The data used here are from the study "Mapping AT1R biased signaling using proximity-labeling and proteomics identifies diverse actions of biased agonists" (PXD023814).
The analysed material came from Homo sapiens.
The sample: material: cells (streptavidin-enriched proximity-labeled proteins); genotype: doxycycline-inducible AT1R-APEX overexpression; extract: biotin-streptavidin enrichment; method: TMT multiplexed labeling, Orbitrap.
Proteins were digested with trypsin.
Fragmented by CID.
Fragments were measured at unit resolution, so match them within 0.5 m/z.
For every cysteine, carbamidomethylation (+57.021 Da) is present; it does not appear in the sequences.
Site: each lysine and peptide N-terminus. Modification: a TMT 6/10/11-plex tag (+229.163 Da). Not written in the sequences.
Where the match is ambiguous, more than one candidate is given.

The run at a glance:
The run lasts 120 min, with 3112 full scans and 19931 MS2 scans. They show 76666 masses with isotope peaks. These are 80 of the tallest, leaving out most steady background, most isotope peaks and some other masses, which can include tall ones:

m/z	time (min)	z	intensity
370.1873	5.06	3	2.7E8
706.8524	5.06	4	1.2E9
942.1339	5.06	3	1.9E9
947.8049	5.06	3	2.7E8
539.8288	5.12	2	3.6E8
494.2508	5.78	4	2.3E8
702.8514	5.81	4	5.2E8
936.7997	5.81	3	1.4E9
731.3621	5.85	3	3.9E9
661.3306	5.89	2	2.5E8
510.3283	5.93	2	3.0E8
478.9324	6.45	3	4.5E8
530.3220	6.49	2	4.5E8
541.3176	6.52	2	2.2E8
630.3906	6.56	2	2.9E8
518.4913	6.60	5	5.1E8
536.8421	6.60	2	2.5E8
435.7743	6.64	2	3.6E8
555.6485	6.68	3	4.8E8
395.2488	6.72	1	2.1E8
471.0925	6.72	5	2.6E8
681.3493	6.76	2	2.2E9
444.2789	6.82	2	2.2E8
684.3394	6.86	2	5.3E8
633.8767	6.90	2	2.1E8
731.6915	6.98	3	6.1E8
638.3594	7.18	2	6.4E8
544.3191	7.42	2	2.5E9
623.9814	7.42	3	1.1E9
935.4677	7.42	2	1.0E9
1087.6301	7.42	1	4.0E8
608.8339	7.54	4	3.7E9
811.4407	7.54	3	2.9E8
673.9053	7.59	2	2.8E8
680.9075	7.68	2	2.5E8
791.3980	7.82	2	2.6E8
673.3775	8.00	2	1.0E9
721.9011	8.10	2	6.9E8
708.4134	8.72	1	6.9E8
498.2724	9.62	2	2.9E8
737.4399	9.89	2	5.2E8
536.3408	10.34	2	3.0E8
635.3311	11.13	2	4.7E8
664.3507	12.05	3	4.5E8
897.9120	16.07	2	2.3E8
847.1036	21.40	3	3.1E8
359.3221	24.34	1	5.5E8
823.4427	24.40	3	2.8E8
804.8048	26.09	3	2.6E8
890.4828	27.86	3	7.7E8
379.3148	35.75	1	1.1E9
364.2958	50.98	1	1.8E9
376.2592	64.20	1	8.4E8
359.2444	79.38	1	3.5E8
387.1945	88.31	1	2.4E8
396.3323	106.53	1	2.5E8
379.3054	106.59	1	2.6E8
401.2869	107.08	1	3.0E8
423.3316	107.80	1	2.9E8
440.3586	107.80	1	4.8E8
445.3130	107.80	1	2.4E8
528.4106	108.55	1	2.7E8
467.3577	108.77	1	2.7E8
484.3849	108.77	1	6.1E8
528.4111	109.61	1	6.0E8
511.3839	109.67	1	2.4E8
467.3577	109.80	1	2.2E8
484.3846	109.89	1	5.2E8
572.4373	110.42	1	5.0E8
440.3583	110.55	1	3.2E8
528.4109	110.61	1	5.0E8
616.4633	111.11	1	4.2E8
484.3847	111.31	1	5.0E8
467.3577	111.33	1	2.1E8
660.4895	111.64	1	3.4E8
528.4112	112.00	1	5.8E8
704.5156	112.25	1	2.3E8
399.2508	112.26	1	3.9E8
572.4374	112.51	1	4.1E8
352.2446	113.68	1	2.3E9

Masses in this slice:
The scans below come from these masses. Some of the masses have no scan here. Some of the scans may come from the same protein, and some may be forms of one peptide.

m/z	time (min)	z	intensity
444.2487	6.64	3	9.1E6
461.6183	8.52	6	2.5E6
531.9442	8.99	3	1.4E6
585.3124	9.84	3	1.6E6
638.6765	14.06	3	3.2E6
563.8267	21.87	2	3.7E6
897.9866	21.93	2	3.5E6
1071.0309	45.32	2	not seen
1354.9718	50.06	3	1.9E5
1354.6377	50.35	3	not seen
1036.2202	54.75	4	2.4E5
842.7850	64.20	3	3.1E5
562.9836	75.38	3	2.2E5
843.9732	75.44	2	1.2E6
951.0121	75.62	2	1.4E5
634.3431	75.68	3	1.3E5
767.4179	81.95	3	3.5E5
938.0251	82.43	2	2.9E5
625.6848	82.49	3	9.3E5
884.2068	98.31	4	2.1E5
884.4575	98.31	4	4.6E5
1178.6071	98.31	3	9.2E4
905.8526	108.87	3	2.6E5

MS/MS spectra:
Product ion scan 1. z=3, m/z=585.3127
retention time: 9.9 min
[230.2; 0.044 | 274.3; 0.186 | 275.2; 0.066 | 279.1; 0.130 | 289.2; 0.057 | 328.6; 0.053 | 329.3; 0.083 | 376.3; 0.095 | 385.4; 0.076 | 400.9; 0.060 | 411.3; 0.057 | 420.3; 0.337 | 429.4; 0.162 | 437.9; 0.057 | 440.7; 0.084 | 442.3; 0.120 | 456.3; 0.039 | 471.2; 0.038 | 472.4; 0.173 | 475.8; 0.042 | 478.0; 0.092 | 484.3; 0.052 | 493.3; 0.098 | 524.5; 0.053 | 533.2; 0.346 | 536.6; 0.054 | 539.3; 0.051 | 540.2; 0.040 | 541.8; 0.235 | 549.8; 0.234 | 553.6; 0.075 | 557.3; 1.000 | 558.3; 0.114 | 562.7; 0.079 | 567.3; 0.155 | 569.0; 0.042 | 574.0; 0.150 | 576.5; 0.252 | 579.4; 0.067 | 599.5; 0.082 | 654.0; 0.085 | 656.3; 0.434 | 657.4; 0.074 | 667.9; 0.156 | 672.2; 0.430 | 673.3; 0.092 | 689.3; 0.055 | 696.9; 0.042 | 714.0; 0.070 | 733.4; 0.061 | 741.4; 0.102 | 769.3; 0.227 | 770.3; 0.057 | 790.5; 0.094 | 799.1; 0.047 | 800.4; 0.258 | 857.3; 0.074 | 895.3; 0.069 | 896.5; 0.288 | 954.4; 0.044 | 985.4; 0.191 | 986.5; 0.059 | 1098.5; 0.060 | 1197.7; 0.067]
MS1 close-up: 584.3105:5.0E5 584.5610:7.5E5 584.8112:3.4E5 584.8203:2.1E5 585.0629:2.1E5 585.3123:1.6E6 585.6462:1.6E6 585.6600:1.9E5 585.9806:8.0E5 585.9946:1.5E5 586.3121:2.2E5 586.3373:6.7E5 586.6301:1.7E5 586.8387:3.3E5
Interpreted peaks: 289.2 y2 +NR | 420.3 y3 +M | 656.3 y5 +VH | 328.6 y5²⁺ | 769.3 y6 +L | 385.4 y6²⁺ | 954.4 y8 +GQ | 478.0 y8²⁺ | 541.8 y9²⁺ +Q | 329.3 b1 +V | 442.3 b2 +L | 672.2 b4 +DD | 800.4 b5 +Q | 857.3 b6 +G | 429.4 b6²⁺ | 985.4 b7 +Q | 493.3 b7²⁺ | 1098.5 b8 +L | 549.8 b8²⁺ | 667.9 b10²⁺ +VH | 733.4 b11²⁺ +M | 790.5 b12²⁺ +N | 484.3 b7-H2O²⁺ | 279.1 y4²⁺ or b3²⁺ | 557.3 y4 or b3 | 599.5 y10²⁺ or b9²⁺ | 579.4 prec-H2O³⁺ | 657.4 y5+i | 673.3 b4+i | 770.3 y6+i | 986.5 b7+i
Proposed sequence: VLDDQGQLVHMNR
Posterior probability: 99%
Source protein: Acetyl-CoA carboxylase 1 (ACACA, Q13085)

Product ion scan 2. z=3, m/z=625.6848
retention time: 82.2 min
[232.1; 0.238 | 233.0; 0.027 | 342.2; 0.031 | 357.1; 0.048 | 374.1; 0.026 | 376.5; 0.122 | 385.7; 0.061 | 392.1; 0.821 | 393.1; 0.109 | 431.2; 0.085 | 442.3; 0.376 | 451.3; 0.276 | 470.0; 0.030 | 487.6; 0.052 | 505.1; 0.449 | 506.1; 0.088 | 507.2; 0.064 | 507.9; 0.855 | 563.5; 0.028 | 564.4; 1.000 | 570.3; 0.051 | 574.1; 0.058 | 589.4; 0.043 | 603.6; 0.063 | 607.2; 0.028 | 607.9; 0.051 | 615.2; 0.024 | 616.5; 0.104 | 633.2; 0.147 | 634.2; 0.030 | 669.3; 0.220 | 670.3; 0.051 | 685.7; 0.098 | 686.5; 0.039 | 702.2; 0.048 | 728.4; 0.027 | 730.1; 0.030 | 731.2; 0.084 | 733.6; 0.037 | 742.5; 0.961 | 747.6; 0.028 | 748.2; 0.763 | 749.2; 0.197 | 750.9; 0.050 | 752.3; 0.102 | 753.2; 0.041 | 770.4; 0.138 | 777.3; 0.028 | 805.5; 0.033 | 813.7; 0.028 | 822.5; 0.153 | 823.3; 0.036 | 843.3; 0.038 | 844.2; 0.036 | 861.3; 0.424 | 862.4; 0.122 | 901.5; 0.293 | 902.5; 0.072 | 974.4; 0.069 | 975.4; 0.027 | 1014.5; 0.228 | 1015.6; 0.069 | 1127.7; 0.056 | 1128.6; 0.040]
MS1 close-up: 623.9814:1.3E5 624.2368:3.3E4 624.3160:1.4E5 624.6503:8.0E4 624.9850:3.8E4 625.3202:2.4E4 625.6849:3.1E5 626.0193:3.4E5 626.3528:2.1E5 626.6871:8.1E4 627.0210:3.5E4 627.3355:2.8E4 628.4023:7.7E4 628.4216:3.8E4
Interpreted peaks: 232.1 y2 +GR | 392.1 y3 +C | 505.1 y4 +L | 633.2 y5 +Q | 748.2 y6 +D | 861.3 y7 +I | 431.2 y7²⁺ | 974.4 y8 +L | 487.6 y8²⁺ | 603.6 y10²⁺ +TM | 570.3 b3 +NLL | 669.3 b4 +V | 770.4 b5 +T | 901.5 b6 +M | 451.3 b6²⁺ | 1014.5 b7 +L | 507.9 b7²⁺ | 1127.7 b8 +I | 564.4 b8²⁺ | 685.7 b10²⁺ +DQ | 742.5 b11²⁺ +L | 822.5 b12²⁺ +C | 374.1 y3-H2O | 615.2 y5-H2O | 730.1 y6-H2O | 731.2 y6-NH3 | 843.3 y7-H2O | 393.1 y3+i | 506.1 y4+i | 634.2 y5+i | 670.3 b4+i | 749.2 y6+i | 862.4 y7+i | 902.5 b6+i | 975.4 y8+i | 1015.6 b7+i | 1128.6 b8+i
Proposed sequence: NLLVTMLIDQLCGR
Posterior probability: 99%
Source protein: Acetyl-CoA carboxylase 1 (ACACA, Q13085)

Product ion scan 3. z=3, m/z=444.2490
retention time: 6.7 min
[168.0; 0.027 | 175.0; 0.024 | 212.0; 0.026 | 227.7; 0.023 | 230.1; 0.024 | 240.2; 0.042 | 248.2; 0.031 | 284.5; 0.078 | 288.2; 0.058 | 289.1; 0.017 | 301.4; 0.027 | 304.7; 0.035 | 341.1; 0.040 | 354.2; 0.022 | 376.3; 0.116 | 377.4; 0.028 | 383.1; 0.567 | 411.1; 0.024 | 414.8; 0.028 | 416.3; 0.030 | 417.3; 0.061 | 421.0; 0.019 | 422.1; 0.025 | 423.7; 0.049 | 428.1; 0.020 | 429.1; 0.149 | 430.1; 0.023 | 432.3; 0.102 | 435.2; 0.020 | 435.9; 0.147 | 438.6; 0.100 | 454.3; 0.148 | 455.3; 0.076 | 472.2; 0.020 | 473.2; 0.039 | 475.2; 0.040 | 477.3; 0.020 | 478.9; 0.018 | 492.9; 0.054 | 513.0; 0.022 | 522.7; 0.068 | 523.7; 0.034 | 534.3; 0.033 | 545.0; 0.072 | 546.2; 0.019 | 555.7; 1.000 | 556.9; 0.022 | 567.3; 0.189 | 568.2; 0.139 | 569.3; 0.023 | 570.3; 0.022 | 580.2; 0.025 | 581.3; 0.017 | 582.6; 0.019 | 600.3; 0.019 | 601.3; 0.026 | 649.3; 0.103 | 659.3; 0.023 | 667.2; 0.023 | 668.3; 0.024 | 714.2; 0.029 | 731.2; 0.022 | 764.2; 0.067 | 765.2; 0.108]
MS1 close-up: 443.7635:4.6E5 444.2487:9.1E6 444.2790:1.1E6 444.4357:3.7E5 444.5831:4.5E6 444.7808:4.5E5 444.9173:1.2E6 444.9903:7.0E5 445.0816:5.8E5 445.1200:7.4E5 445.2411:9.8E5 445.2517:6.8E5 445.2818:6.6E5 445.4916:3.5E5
Interpreted peaks: 175.0 y1 +R | 288.2 y2 +L | 417.3 y3 +E | 580.2 y4 +Y | 667.2 y5 +S | 383.1 y6²⁺ +P | 454.3 b2 +SH | 567.3 b3 +L | 376.3 b5²⁺ +PS | 649.3 y5-H2O | 438.6 prec-H2O³⁺
Proposed sequence: SHLPSYELR
Posterior probability: 99%
Source protein: Acetyl-CoA carboxylase 1 (ACACA, Q13085) (or a close relative)

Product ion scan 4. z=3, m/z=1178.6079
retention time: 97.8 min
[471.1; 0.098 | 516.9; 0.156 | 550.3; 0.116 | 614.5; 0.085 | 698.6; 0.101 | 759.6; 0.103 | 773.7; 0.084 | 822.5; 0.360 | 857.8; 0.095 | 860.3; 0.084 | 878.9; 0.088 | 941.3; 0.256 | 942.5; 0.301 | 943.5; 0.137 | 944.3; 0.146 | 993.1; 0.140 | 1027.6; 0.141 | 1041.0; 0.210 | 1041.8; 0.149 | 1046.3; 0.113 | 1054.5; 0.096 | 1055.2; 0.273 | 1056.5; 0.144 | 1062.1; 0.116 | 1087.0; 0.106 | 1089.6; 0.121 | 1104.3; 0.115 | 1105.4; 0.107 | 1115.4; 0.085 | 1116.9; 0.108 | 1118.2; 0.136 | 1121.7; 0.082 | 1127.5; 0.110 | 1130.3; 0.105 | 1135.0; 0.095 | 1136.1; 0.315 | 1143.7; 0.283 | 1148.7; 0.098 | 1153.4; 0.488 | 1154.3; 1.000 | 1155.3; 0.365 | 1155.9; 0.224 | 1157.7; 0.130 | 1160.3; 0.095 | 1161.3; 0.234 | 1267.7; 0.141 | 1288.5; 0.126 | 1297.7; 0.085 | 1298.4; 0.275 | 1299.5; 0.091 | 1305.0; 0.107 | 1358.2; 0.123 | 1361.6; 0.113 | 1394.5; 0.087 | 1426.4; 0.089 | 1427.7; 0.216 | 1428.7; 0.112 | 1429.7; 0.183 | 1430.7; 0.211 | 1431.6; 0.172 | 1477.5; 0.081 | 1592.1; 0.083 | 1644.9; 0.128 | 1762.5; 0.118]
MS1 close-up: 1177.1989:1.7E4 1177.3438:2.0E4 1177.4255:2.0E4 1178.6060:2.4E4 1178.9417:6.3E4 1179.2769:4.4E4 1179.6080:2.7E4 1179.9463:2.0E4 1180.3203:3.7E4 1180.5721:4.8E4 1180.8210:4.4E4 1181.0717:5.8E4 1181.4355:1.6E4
Interpreted peaks: 550.3 y3 +SSK | 941.3 y6 +PFF | 1056.5 y7 +D | 1153.4 y8 +P | 1426.4 y10 +CL | 1429.7 b10 | 822.5 b12²⁺ +NV | 944.3 b14²⁺ +MN | 1054.5 b16²⁺ +GY
Proposed sequence: VFHYVLDNLVNVMNGYCLPDPFFSSK
Posterior probability: 90%
Source protein: Acetyl-CoA carboxylase 1 (ACACA, Q13085)

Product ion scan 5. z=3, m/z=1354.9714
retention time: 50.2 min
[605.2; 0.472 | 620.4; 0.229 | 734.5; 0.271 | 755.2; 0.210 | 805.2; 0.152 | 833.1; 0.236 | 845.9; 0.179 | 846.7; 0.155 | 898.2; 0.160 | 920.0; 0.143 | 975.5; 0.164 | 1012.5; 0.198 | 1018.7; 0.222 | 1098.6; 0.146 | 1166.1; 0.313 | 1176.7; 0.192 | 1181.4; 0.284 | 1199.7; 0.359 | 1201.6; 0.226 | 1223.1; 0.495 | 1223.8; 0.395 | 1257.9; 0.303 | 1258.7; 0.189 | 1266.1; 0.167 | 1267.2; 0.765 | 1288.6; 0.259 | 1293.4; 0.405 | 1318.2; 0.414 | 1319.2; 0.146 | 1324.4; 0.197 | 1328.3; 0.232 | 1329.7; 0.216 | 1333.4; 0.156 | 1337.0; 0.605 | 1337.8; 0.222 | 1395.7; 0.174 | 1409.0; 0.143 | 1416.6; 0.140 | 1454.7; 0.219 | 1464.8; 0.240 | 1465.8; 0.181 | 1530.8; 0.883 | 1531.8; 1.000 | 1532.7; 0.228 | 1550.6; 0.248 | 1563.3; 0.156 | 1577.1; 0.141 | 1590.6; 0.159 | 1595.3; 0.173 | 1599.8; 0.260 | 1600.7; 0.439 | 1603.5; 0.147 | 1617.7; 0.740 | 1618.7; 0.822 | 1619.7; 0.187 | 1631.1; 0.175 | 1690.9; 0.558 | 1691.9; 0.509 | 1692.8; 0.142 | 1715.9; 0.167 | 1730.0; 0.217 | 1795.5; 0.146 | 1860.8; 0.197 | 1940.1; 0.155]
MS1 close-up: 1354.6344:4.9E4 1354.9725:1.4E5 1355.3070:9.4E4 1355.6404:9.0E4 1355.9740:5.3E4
Interpreted peaks: 620.4 y3 +EDK | 1098.6 y7 | 1199.7 y8 +T | 1337.0 y9 +H | 1464.8 y11 +AG | 1690.9 y13 +PE | 845.9 y13²⁺ | 1018.7 y16²⁺ +PTF | 1223.1 y20²⁺ | 1324.4 y22²⁺ +DS | 1860.8 y31²⁺ | 605.2 b3 +IFD | 734.5 b4 +E | 1530.8 b11 | 1617.7 b12 +S | 1940.1 b15 +PPQ | 1599.8 b12-H2O | 1465.8 y11+i | 1531.8 b11+i | 1618.7 b12+i | 1691.9 y13+i
Proposed sequence: IFDEVMGCFSDSPPQSPTFPEAGHTSLYDEDK as its M+1 isotope
Posterior probability: 95%
Source protein: Acetyl-CoA carboxylase 1 (ACACA, Q13085)

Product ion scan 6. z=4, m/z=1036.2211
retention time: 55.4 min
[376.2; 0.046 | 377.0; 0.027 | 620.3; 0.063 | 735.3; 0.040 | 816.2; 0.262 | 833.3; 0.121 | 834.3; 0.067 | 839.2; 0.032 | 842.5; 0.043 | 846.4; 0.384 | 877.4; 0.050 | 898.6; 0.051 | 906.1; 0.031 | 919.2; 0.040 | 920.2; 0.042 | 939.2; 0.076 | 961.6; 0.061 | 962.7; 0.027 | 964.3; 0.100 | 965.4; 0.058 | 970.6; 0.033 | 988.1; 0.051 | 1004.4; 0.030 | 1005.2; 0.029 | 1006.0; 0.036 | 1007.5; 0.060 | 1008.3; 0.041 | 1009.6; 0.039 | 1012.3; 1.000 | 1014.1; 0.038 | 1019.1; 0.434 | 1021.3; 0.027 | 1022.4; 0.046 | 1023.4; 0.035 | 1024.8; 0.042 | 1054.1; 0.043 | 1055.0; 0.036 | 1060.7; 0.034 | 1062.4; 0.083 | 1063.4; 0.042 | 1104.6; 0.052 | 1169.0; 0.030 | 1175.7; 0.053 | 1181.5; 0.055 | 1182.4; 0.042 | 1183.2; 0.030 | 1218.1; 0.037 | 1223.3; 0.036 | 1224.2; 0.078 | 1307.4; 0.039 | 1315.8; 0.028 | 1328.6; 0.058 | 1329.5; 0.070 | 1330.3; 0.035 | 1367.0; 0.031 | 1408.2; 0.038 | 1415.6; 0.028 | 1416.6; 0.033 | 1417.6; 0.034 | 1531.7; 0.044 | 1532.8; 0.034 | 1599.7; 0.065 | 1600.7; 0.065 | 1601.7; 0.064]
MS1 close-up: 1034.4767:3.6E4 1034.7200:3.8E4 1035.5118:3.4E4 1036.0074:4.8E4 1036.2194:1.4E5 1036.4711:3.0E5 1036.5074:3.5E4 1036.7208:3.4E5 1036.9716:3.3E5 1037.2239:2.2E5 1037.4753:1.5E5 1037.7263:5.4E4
Interpreted peaks: 376.2 y1 +K | 620.3 y3 +ED | 735.3 y4 +D | 846.4 y13²⁺ | 1062.4 y17²⁺ | 1223.3 y20²⁺ +PPQ | 816.2 y20³⁺ | 833.3 b5 | 964.3 b6 +M | 1328.6 b9 +GCF | 1415.6 b10 +S | 1599.7 b12-H3PO4 | 834.3 b5+i | 965.4 b6+i | 1600.7 b12-H3PO4+i
Proposed sequence: IFDEVMGCFSDS[+79.9663]PPQSPTFPEAGHTSLYDEDK
Posterior probability: 50%
Other possibilities: IFDEVMGCFSDSPPQS[+79.9663]PTFPEAGHTSLYDEDK, 20%
Same sequence; the site is what is uncertain.
Source protein: Acetyl-CoA carboxylase 1 (ACACA, Q13085), if the peptide is right

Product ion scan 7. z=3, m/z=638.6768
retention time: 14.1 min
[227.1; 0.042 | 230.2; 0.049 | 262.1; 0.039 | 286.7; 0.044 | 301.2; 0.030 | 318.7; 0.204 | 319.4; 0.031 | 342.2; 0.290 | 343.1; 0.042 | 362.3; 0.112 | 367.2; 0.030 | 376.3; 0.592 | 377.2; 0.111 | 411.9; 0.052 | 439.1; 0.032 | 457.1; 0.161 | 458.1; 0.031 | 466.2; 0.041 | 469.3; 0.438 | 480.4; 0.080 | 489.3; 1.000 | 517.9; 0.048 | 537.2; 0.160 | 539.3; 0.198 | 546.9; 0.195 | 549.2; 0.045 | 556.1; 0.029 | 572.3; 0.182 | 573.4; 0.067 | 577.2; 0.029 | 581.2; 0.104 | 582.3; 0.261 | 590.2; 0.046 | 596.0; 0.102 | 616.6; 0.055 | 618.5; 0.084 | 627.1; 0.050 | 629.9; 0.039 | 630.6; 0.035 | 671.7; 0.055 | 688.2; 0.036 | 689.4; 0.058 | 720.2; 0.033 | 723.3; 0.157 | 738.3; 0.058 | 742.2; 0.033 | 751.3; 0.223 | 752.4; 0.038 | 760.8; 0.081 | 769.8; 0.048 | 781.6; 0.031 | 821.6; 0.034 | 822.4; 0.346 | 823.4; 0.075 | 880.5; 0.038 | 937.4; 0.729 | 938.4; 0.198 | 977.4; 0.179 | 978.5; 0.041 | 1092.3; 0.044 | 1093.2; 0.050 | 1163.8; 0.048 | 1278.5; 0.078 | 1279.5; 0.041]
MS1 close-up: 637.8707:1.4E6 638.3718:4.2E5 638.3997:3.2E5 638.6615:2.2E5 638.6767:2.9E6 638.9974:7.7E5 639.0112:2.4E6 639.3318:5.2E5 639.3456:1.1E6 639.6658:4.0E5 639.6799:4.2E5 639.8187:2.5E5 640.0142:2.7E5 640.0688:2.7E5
Interpreted peaks: 539.3 y2 +YK | 318.7 y3²⁺ +P | 751.3 y4 +D | 880.5 y5 +E | 977.4 y6 +P | 489.3 y6²⁺ | 546.9 y7²⁺ +D | 596.0 y8²⁺ +V | 689.4 y9²⁺ +W | 367.2 b1 +H | 466.2 b2 +V | 537.2 b3 +A | 723.3 b4 +W | 362.3 b4²⁺ | 822.4 b5 +V | 937.4 b6 +D | 469.3 b6²⁺ | 517.9 b7²⁺ +P | 582.3 b8²⁺ +E | 1278.5 b9 +D | 688.2 b10²⁺ +P | 769.8 b11²⁺ +Y | 480.4 y6-H2O²⁺ | 760.8 b11-H2O²⁺ | 376.3 y1 or y4²⁺ | 752.4 y4+i | 823.4 b5+i | 938.4 b6+i | 978.5 y6+i | 1279.5 b9+i
Proposed sequence: HVAWVDPEDPYK
Posterior probability: 99%
Source protein: Acetyl-CoA carboxylase 1 (ACACA, Q13085)

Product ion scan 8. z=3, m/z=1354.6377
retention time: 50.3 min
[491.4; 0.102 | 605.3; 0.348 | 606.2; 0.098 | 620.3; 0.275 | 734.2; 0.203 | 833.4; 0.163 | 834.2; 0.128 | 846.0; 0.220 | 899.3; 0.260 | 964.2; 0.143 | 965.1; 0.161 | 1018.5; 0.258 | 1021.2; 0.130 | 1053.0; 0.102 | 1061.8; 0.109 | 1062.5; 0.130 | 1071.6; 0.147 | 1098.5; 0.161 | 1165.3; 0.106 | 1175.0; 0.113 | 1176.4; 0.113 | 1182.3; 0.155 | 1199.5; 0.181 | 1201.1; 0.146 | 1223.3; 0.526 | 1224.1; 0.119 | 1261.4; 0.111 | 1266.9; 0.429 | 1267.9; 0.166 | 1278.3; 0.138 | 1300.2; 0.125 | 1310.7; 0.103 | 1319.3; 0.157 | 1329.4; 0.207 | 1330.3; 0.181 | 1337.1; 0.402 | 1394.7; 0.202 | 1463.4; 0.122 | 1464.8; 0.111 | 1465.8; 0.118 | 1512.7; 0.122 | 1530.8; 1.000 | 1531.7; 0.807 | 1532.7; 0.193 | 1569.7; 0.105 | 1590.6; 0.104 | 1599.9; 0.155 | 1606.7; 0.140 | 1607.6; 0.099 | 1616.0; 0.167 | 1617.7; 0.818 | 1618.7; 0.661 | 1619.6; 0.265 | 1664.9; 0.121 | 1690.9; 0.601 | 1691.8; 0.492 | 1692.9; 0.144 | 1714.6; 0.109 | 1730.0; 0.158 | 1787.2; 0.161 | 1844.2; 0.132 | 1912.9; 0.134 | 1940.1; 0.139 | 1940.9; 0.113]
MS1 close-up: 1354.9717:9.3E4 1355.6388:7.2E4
Interpreted peaks: 620.3 y3 +EDK | 1098.5 y7 | 1199.5 y8 +T | 1464.8 y11 +AGH | 1690.9 y13 +PE | 846.0 y13²⁺ | 1018.5 y16²⁺ +PTF | 1175.0 y19²⁺ +PQS | 1223.3 y20²⁺ +P | 1266.9 y21²⁺ +S | 1664.9 y28²⁺ | 1787.2 y30²⁺ +DE | 605.3 b3 +IFD | 734.2 b4 +E | 833.4 b5 +V | 1530.8 b11 | 1617.7 b12 +S | 1714.6 b13 +P | 1844.2 b31²⁺ | 1062.5 b17²⁺ or y17²⁺ | 606.2 b3+i | 1465.8 y11+i | 1531.7 b11+i | 1618.7 b12+i | 1691.8 y13+i
Proposed sequence: IFDEVMGCFSDSPPQSPTFPEAGHTSLYDEDK
Posterior probability: 99%
Source protein: Acetyl-CoA carboxylase 1 (ACACA, Q13085)

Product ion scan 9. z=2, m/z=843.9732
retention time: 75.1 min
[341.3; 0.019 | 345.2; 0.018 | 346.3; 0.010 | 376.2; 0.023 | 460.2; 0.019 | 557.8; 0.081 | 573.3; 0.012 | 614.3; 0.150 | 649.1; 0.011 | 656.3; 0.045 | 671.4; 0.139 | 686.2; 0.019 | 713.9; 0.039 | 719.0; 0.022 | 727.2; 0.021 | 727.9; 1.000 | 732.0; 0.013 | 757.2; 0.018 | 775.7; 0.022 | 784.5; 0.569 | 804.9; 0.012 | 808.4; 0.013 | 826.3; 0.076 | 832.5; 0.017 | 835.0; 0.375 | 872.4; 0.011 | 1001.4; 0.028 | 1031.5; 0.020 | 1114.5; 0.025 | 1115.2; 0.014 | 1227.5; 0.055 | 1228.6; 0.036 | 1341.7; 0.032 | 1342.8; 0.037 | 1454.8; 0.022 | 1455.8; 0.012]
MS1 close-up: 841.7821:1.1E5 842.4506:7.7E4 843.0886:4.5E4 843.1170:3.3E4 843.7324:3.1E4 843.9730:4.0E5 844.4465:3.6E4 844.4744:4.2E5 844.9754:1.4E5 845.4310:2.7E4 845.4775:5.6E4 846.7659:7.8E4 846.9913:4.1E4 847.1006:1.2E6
Interpreted peaks: 460.2 y4 | 573.3 y5 +L | 1342.8 y12 | 656.3 b4 | 872.4 b6 +TD | 1001.4 b7 +E | 1114.5 b8 +L | 1341.7 b10 +LN | 1454.8 b11 +I | 614.3 y11-H2O²⁺ or b9²⁺ | 835.0 prec-H2O²⁺ | 1455.8 b11+i
Proposed sequence: DPTLTDELLNILT
Posterior probability: 99%
Source protein: Acetyl-CoA carboxylase 1 (ACACA, Q13085)

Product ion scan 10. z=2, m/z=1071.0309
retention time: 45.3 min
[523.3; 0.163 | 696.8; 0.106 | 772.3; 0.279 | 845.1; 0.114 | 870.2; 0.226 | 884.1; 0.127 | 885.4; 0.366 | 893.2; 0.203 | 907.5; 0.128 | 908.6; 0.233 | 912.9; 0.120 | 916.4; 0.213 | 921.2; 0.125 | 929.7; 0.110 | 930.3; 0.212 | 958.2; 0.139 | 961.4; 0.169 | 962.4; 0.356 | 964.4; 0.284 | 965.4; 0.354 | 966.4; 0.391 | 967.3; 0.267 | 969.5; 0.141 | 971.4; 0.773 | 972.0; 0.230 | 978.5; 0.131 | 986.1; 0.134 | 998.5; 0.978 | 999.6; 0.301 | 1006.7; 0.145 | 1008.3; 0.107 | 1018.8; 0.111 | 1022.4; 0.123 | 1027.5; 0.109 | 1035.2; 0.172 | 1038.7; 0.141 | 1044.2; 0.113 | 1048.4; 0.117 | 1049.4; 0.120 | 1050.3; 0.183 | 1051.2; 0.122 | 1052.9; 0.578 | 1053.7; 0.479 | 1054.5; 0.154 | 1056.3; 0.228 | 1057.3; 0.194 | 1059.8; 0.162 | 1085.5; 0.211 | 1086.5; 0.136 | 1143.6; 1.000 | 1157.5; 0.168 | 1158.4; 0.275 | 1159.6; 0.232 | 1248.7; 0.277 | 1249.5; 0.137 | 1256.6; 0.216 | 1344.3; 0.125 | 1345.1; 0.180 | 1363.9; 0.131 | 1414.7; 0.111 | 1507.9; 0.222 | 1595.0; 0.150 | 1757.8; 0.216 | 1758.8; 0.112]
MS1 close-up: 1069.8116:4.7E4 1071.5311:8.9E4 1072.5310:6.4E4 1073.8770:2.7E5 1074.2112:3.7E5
Interpreted peaks: 893.2 y8 | 1056.3 y9 +Y | 1143.6 y10 +S | 1256.6 y11 +L | 772.3 b6 | 885.4 b7 +L | 998.5 b8 +L | 1085.5 b9 +S | 1248.7 b10 +Y | 1507.9 b13 +DGS | 1595.0 b14 +S | 1757.8 b15 +Y | 999.6 b8+i | 1057.3 y9+i | 1086.5 b9+i | 1249.5 b10+i | 1758.8 b15+i
Proposed sequence: LSDGGLLLSYDGSSYTTY
Posterior probability: 99%
Source protein: Acetyl-CoA carboxylase 1 (ACACA, Q13085)

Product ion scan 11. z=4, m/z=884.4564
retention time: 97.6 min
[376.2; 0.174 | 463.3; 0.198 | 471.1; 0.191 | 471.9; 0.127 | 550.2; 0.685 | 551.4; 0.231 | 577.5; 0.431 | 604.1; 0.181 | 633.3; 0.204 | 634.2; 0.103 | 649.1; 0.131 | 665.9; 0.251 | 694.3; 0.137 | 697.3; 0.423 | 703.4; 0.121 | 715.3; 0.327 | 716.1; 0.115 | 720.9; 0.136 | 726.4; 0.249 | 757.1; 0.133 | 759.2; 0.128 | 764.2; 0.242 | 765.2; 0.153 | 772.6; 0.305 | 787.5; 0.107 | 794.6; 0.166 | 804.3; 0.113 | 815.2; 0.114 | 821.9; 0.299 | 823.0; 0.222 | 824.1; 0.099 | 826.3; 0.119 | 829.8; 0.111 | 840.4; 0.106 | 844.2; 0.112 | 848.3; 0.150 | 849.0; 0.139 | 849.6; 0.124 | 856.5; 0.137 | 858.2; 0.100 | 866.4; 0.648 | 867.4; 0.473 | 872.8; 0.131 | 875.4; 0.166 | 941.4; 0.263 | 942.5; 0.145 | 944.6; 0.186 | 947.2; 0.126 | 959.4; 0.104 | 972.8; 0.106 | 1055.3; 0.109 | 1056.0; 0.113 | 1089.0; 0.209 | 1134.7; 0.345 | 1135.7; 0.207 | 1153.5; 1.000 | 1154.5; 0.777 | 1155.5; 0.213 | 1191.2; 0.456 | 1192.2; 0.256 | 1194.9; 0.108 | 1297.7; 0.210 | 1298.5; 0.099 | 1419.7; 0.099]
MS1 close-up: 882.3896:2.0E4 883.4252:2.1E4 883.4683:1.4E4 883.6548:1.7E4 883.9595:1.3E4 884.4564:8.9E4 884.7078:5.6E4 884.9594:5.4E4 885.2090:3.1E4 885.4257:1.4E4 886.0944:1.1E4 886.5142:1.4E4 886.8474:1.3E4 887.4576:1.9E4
Interpreted peaks: 376.2 y1 +K | 463.3 y2 +S | 550.2 y3 +S | 697.3 y4 +F | 941.4 y6 +PF | 1153.5 y8 +PD | 577.5 y8²⁺ | 875.4 b5 | 665.9 b9²⁺ | 715.3 b10²⁺ +V | 772.6 b11²⁺ +N | 821.9 b12²⁺ +V | 944.6 b14²⁺ +MN | 1134.7 b17²⁺ +GYC | 1191.2 b18²⁺ +L | 1419.7 b22²⁺ | 826.3 y5-H2O | 551.4 y3+i | 942.5 y6+i | 1154.5 y8+i
Proposed sequence: VFHYVLDNLVNVMNGYCLPDPFFSSK as its M+1 isotope
Posterior probability: 85%
Other possibilities: VFHYVLDNLVNVMN[+0.9840]GYCLPDPFFSSK, 10%
The extra dalton could be deamidation or an isotope peak.
Source protein: Acetyl-CoA carboxylase 1 (ACACA, Q13085)

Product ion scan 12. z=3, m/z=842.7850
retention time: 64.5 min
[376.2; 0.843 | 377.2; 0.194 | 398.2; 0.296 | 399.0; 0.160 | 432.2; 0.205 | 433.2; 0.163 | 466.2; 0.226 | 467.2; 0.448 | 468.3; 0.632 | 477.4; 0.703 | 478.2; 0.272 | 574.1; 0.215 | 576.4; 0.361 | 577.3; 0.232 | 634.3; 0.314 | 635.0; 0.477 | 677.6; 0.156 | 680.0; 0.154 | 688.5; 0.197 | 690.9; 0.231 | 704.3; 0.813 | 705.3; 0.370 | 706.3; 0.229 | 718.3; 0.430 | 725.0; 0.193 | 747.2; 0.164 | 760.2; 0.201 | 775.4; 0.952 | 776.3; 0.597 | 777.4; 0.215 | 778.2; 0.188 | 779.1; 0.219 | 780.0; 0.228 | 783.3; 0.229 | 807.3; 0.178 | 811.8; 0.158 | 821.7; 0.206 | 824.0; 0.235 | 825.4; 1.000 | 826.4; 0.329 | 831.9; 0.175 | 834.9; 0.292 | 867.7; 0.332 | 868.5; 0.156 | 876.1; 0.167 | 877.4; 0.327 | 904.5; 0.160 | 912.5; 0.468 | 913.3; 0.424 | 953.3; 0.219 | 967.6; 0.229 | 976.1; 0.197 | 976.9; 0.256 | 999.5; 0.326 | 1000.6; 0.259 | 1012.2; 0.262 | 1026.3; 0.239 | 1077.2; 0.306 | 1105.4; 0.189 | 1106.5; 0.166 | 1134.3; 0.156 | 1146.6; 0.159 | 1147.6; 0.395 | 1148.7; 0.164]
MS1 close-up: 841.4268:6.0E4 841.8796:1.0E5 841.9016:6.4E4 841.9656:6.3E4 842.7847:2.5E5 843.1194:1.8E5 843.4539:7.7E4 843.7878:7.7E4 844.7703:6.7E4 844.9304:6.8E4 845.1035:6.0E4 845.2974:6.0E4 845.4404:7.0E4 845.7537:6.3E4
Interpreted peaks: 376.2 y1 +K | 477.4 y2 +T | 576.4 y3 +V | 704.3 y4 +Q | 775.4 y5 +A | 912.5 y6 +H | 999.5 y7 +S | 1146.6 y8 +F | 825.4 y12²⁺ | 1105.4 y17²⁺ | 432.2 b2 +SD | 877.4 b6 | 634.3 b9²⁺ +LNY | 690.9 b10²⁺ +I | 976.1 b15²⁺ | 377.2 y1+i | 478.2 y2+i | 705.3 y4+i | 776.3 y5+i | 1000.6 y7+i
Proposed sequence: SDMNTVLNYIFSHAQVTK
Posterior probability: 99%
Source protein: Acetyl-CoA carboxylase 1 (ACACA, Q13085)

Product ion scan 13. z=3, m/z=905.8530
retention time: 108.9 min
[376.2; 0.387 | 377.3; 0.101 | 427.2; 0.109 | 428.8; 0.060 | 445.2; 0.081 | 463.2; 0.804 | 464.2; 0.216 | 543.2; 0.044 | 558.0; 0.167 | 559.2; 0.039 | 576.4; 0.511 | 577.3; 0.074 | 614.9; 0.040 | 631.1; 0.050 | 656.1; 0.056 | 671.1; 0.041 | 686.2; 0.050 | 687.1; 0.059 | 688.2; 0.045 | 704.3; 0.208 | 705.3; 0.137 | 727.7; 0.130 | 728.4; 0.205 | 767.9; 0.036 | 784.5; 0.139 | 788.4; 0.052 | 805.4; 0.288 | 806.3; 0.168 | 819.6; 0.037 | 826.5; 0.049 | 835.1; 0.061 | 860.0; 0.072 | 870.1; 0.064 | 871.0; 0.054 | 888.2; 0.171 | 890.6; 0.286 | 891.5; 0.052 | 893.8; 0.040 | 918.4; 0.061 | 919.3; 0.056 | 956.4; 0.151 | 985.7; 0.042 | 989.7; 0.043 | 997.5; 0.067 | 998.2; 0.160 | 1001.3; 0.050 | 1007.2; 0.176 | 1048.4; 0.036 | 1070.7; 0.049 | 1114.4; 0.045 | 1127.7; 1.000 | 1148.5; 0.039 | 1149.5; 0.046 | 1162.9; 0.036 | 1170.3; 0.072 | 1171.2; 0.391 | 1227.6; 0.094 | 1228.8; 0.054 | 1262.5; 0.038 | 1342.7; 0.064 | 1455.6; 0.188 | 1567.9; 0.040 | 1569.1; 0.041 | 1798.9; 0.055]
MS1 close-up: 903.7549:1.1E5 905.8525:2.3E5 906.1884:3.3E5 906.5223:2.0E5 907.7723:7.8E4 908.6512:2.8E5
Interpreted peaks: 376.2 y1 +K | 463.2 y2 +S | 576.4 y3 +L | 704.3 y4 +Q | 805.4 y5 +T | 918.4 y6 +L | 1148.5 y8 +TE | 543.2 b3 +DPT | 1001.3 b7 | 1114.4 b8 +L | 558.0 b8²⁺ | 1227.6 b9 +L | 728.4 b11²⁺ +NI | 1567.9 b12 +L | 784.5 b12²⁺ | 835.1 b13²⁺ +T | 956.4 b15²⁺ +EL | 1070.7 b17²⁺ +TQ | 445.2 y2-H2O | 788.4 y5-NH3 | 890.6 b14-H2O²⁺ | 997.5 b16-H2O²⁺ | 377.3 y1+i | 464.2 y2+i | 577.3 y3+i | 806.3 y5+i | 1569.1 b12+i
Proposed sequence: DPTLTDELLNILTELTQLSK
Posterior probability: 99%
Source protein: Acetyl-CoA carboxylase 1 (ACACA, Q13085)

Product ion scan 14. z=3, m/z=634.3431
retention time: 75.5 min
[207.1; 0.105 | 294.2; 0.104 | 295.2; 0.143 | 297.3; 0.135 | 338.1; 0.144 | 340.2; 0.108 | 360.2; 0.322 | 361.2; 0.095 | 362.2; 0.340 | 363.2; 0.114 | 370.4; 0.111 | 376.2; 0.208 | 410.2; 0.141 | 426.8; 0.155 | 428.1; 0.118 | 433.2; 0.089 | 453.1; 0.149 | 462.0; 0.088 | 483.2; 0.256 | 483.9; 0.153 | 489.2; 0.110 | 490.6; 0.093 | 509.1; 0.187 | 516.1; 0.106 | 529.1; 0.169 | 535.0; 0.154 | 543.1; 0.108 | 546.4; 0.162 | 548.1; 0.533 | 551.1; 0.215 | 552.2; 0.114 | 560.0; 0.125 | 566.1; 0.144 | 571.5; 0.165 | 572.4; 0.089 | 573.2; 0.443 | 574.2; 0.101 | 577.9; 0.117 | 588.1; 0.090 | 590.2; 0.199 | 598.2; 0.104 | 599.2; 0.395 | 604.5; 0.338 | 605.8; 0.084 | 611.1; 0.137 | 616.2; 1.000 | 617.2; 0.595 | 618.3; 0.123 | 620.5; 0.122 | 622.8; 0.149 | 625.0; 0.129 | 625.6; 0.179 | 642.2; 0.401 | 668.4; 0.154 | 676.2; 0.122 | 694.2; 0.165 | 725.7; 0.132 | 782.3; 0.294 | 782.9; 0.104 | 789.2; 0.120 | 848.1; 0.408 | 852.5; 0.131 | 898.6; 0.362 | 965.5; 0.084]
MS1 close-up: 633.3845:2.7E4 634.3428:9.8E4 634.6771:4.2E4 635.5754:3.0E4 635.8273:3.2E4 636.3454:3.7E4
Interpreted peaks: 207.1 y2 +TS | 338.1 y3 +M | 566.1 y5 +DI | 694.2 y6 +Q | 529.1 b3 +DPS | 642.2 b4 +L | 852.5 b6 +PL | 965.5 b7 +L | 483.2 b7²⁺ | 548.1 b8²⁺ +E | 604.5 b9²⁺ +L | 668.4 b10²⁺ +Q | 725.7 b11²⁺ +D | 782.3 b12²⁺ +I | 848.1 b13²⁺ +M | 898.6 b14²⁺ +T
Proposed sequence: DPSLPLLELQDIMTS
Posterior probability: 90%
Source protein: Acetyl-CoA carboxylase 1 (ACACA, Q13085)

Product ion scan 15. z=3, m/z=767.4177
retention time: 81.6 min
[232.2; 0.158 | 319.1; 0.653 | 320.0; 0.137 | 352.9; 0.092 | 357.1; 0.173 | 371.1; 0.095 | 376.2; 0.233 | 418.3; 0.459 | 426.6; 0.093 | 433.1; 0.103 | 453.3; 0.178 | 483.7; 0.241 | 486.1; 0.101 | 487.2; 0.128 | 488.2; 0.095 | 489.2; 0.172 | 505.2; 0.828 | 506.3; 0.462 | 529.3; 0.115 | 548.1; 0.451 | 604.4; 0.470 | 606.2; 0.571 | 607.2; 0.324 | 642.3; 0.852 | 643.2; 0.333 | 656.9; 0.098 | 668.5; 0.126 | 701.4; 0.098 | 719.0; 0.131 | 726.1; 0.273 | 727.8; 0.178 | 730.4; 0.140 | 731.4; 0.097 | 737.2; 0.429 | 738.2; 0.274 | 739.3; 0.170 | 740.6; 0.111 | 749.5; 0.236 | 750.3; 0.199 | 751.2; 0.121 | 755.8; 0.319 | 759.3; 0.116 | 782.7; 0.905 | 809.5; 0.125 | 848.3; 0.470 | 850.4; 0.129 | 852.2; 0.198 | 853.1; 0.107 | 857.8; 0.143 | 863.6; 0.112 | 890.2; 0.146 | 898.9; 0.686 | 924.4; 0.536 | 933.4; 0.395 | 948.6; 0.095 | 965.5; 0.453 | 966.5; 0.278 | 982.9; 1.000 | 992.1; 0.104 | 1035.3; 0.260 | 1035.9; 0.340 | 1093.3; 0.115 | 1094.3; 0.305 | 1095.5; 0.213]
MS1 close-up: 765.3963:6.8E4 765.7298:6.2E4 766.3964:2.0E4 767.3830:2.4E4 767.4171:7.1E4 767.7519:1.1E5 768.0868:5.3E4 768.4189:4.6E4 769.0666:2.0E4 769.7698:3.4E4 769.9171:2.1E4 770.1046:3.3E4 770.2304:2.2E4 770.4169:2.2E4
Against scan 14, the neutral mass is about 399.22 Da heavier. Shared peaks include scan 14's b3, b4, b7, b11²⁺, b12²⁺, b13²⁺ and b14²⁺. Moved by the same mass: scan 14's y2 to 606.2 (y6 here), y3 to 737.2 (y7 here), y6 to 1093.3 (y10 here).
Interpreted peaks: 232.2 y2 +GR | 319.1 y3 +S | 418.3 y4 +V | 505.2 y5 +S | 606.2 y6 +T | 737.2 y7 +M | 850.4 y8 +I | 1093.3 y10 +QD | 529.3 b3 +DPS | 642.3 b4 +L | 965.5 b7 +PLL | 726.1 b11²⁺ | 782.7 b12²⁺ +I | 848.3 b13²⁺ +M | 898.9 b14²⁺ +T | 1035.3 b17²⁺ +SVS | 487.2 y5-H2O | 668.5 y12²⁺ or b10²⁺ | 643.2 b4+i | 966.5 b7+i
Proposed sequence: DPSLPLLELQDIMTSVSGR
Posterior probability: 99%
Source protein: Acetyl-CoA carboxylase 1 (ACACA, Q13085)

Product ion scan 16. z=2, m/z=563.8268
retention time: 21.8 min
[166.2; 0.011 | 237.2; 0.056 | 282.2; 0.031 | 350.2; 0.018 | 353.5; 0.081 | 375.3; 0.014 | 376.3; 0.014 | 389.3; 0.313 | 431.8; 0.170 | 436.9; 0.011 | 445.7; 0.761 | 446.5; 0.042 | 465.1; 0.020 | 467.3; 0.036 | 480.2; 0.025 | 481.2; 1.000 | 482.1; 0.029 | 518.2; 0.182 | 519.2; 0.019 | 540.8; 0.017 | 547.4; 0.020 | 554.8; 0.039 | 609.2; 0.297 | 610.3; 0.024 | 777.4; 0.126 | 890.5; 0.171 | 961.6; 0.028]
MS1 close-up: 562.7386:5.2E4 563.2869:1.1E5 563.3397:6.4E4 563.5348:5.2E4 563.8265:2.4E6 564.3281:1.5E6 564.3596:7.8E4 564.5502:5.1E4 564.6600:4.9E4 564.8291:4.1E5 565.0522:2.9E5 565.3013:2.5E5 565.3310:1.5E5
Interpreted peaks: 237.2 y2 +AF | 350.2 y3 +L | 518.2 y5 +PA | 480.2 b2 +HL | 609.2 b3 +E | 353.5 b4²⁺ +P | 777.4 b5 +A | 389.3 b5²⁺ | 890.5 b6 +L | 445.7 b6²⁺ | 961.6 b7 +A | 481.2 b7²⁺ | 554.8 prec-H2O²⁺ | 519.2 y5+i | 610.3 b3+i
Proposed sequence: HLEPALAF
Posterior probability: 99%
Source protein: Acetyl-CoA carboxylase 1 (ACACA, Q13085) (or a close relative)

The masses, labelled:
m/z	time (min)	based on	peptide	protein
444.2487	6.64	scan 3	SHLPSYELR	ACACA (or a close relative)
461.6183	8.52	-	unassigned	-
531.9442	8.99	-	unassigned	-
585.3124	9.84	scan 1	VLDDQGQLVHMNR	ACACA
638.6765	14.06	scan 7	HVAWVDPEDPYK	ACACA
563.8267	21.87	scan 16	HLEPALAF	ACACA (or a close relative)
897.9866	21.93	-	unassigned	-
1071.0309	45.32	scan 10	LSDGGLLLSYDGSSYTTY	ACACA
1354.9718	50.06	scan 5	IFDEVMGCFSDSPPQSPTFPEAGHTSLYDEDK as its M+1 isotope	ACACA
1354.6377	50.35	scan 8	IFDEVMGCFSDSPPQSPTFPEAGHTSLYDEDK	ACACA
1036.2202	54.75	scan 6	IFDEVMGCFSDS[+79.9663]PPQSPTFPEAGHTSLYDEDK (uncertain)	ACACA, if the peptide is right
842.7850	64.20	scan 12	SDMNTVLNYIFSHAQVTK	ACACA
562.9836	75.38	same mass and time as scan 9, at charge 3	DPTLTDELLNILT	ACACA
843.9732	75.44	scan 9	DPTLTDELLNILT	ACACA
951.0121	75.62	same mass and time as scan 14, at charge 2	DPSLPLLELQDIMTS	ACACA
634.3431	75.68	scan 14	DPSLPLLELQDIMTS	ACACA
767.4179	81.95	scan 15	DPSLPLLELQDIMTSVSGR	ACACA
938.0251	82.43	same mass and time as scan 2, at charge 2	NLLVTMLIDQLCGR	ACACA
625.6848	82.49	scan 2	NLLVTMLIDQLCGR	ACACA
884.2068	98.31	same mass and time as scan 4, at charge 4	VFHYVLDNLVNVMNGYCLPDPFFSSK	ACACA
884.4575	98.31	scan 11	VFHYVLDNLVNVMNGYCLPDPFFSSK as its M+1 isotope	ACACA
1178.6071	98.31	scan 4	VFHYVLDNLVNVMNGYCLPDPFFSSK	ACACA
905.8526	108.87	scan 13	DPTLTDELLNILTELTQLSK	ACACA

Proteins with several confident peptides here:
- Scans 1, 2, 3, 4, 5, 7, 8, 9, 10, 11, 12, 13, 14, 15 and 16: 13 peptides of Acetyl-CoA carboxylase 1 (ACACA, Q13085). These scans cover residues 709-726, 852-877, 891-909, 1019-1036, 1038-1071, 1088-1096, 1248-1279, 1372-1379, 1638-1650 and 1735-1746 of its 2346 residues. 2 of the peptides could also come from a close relative. Scan 6 may belong here too.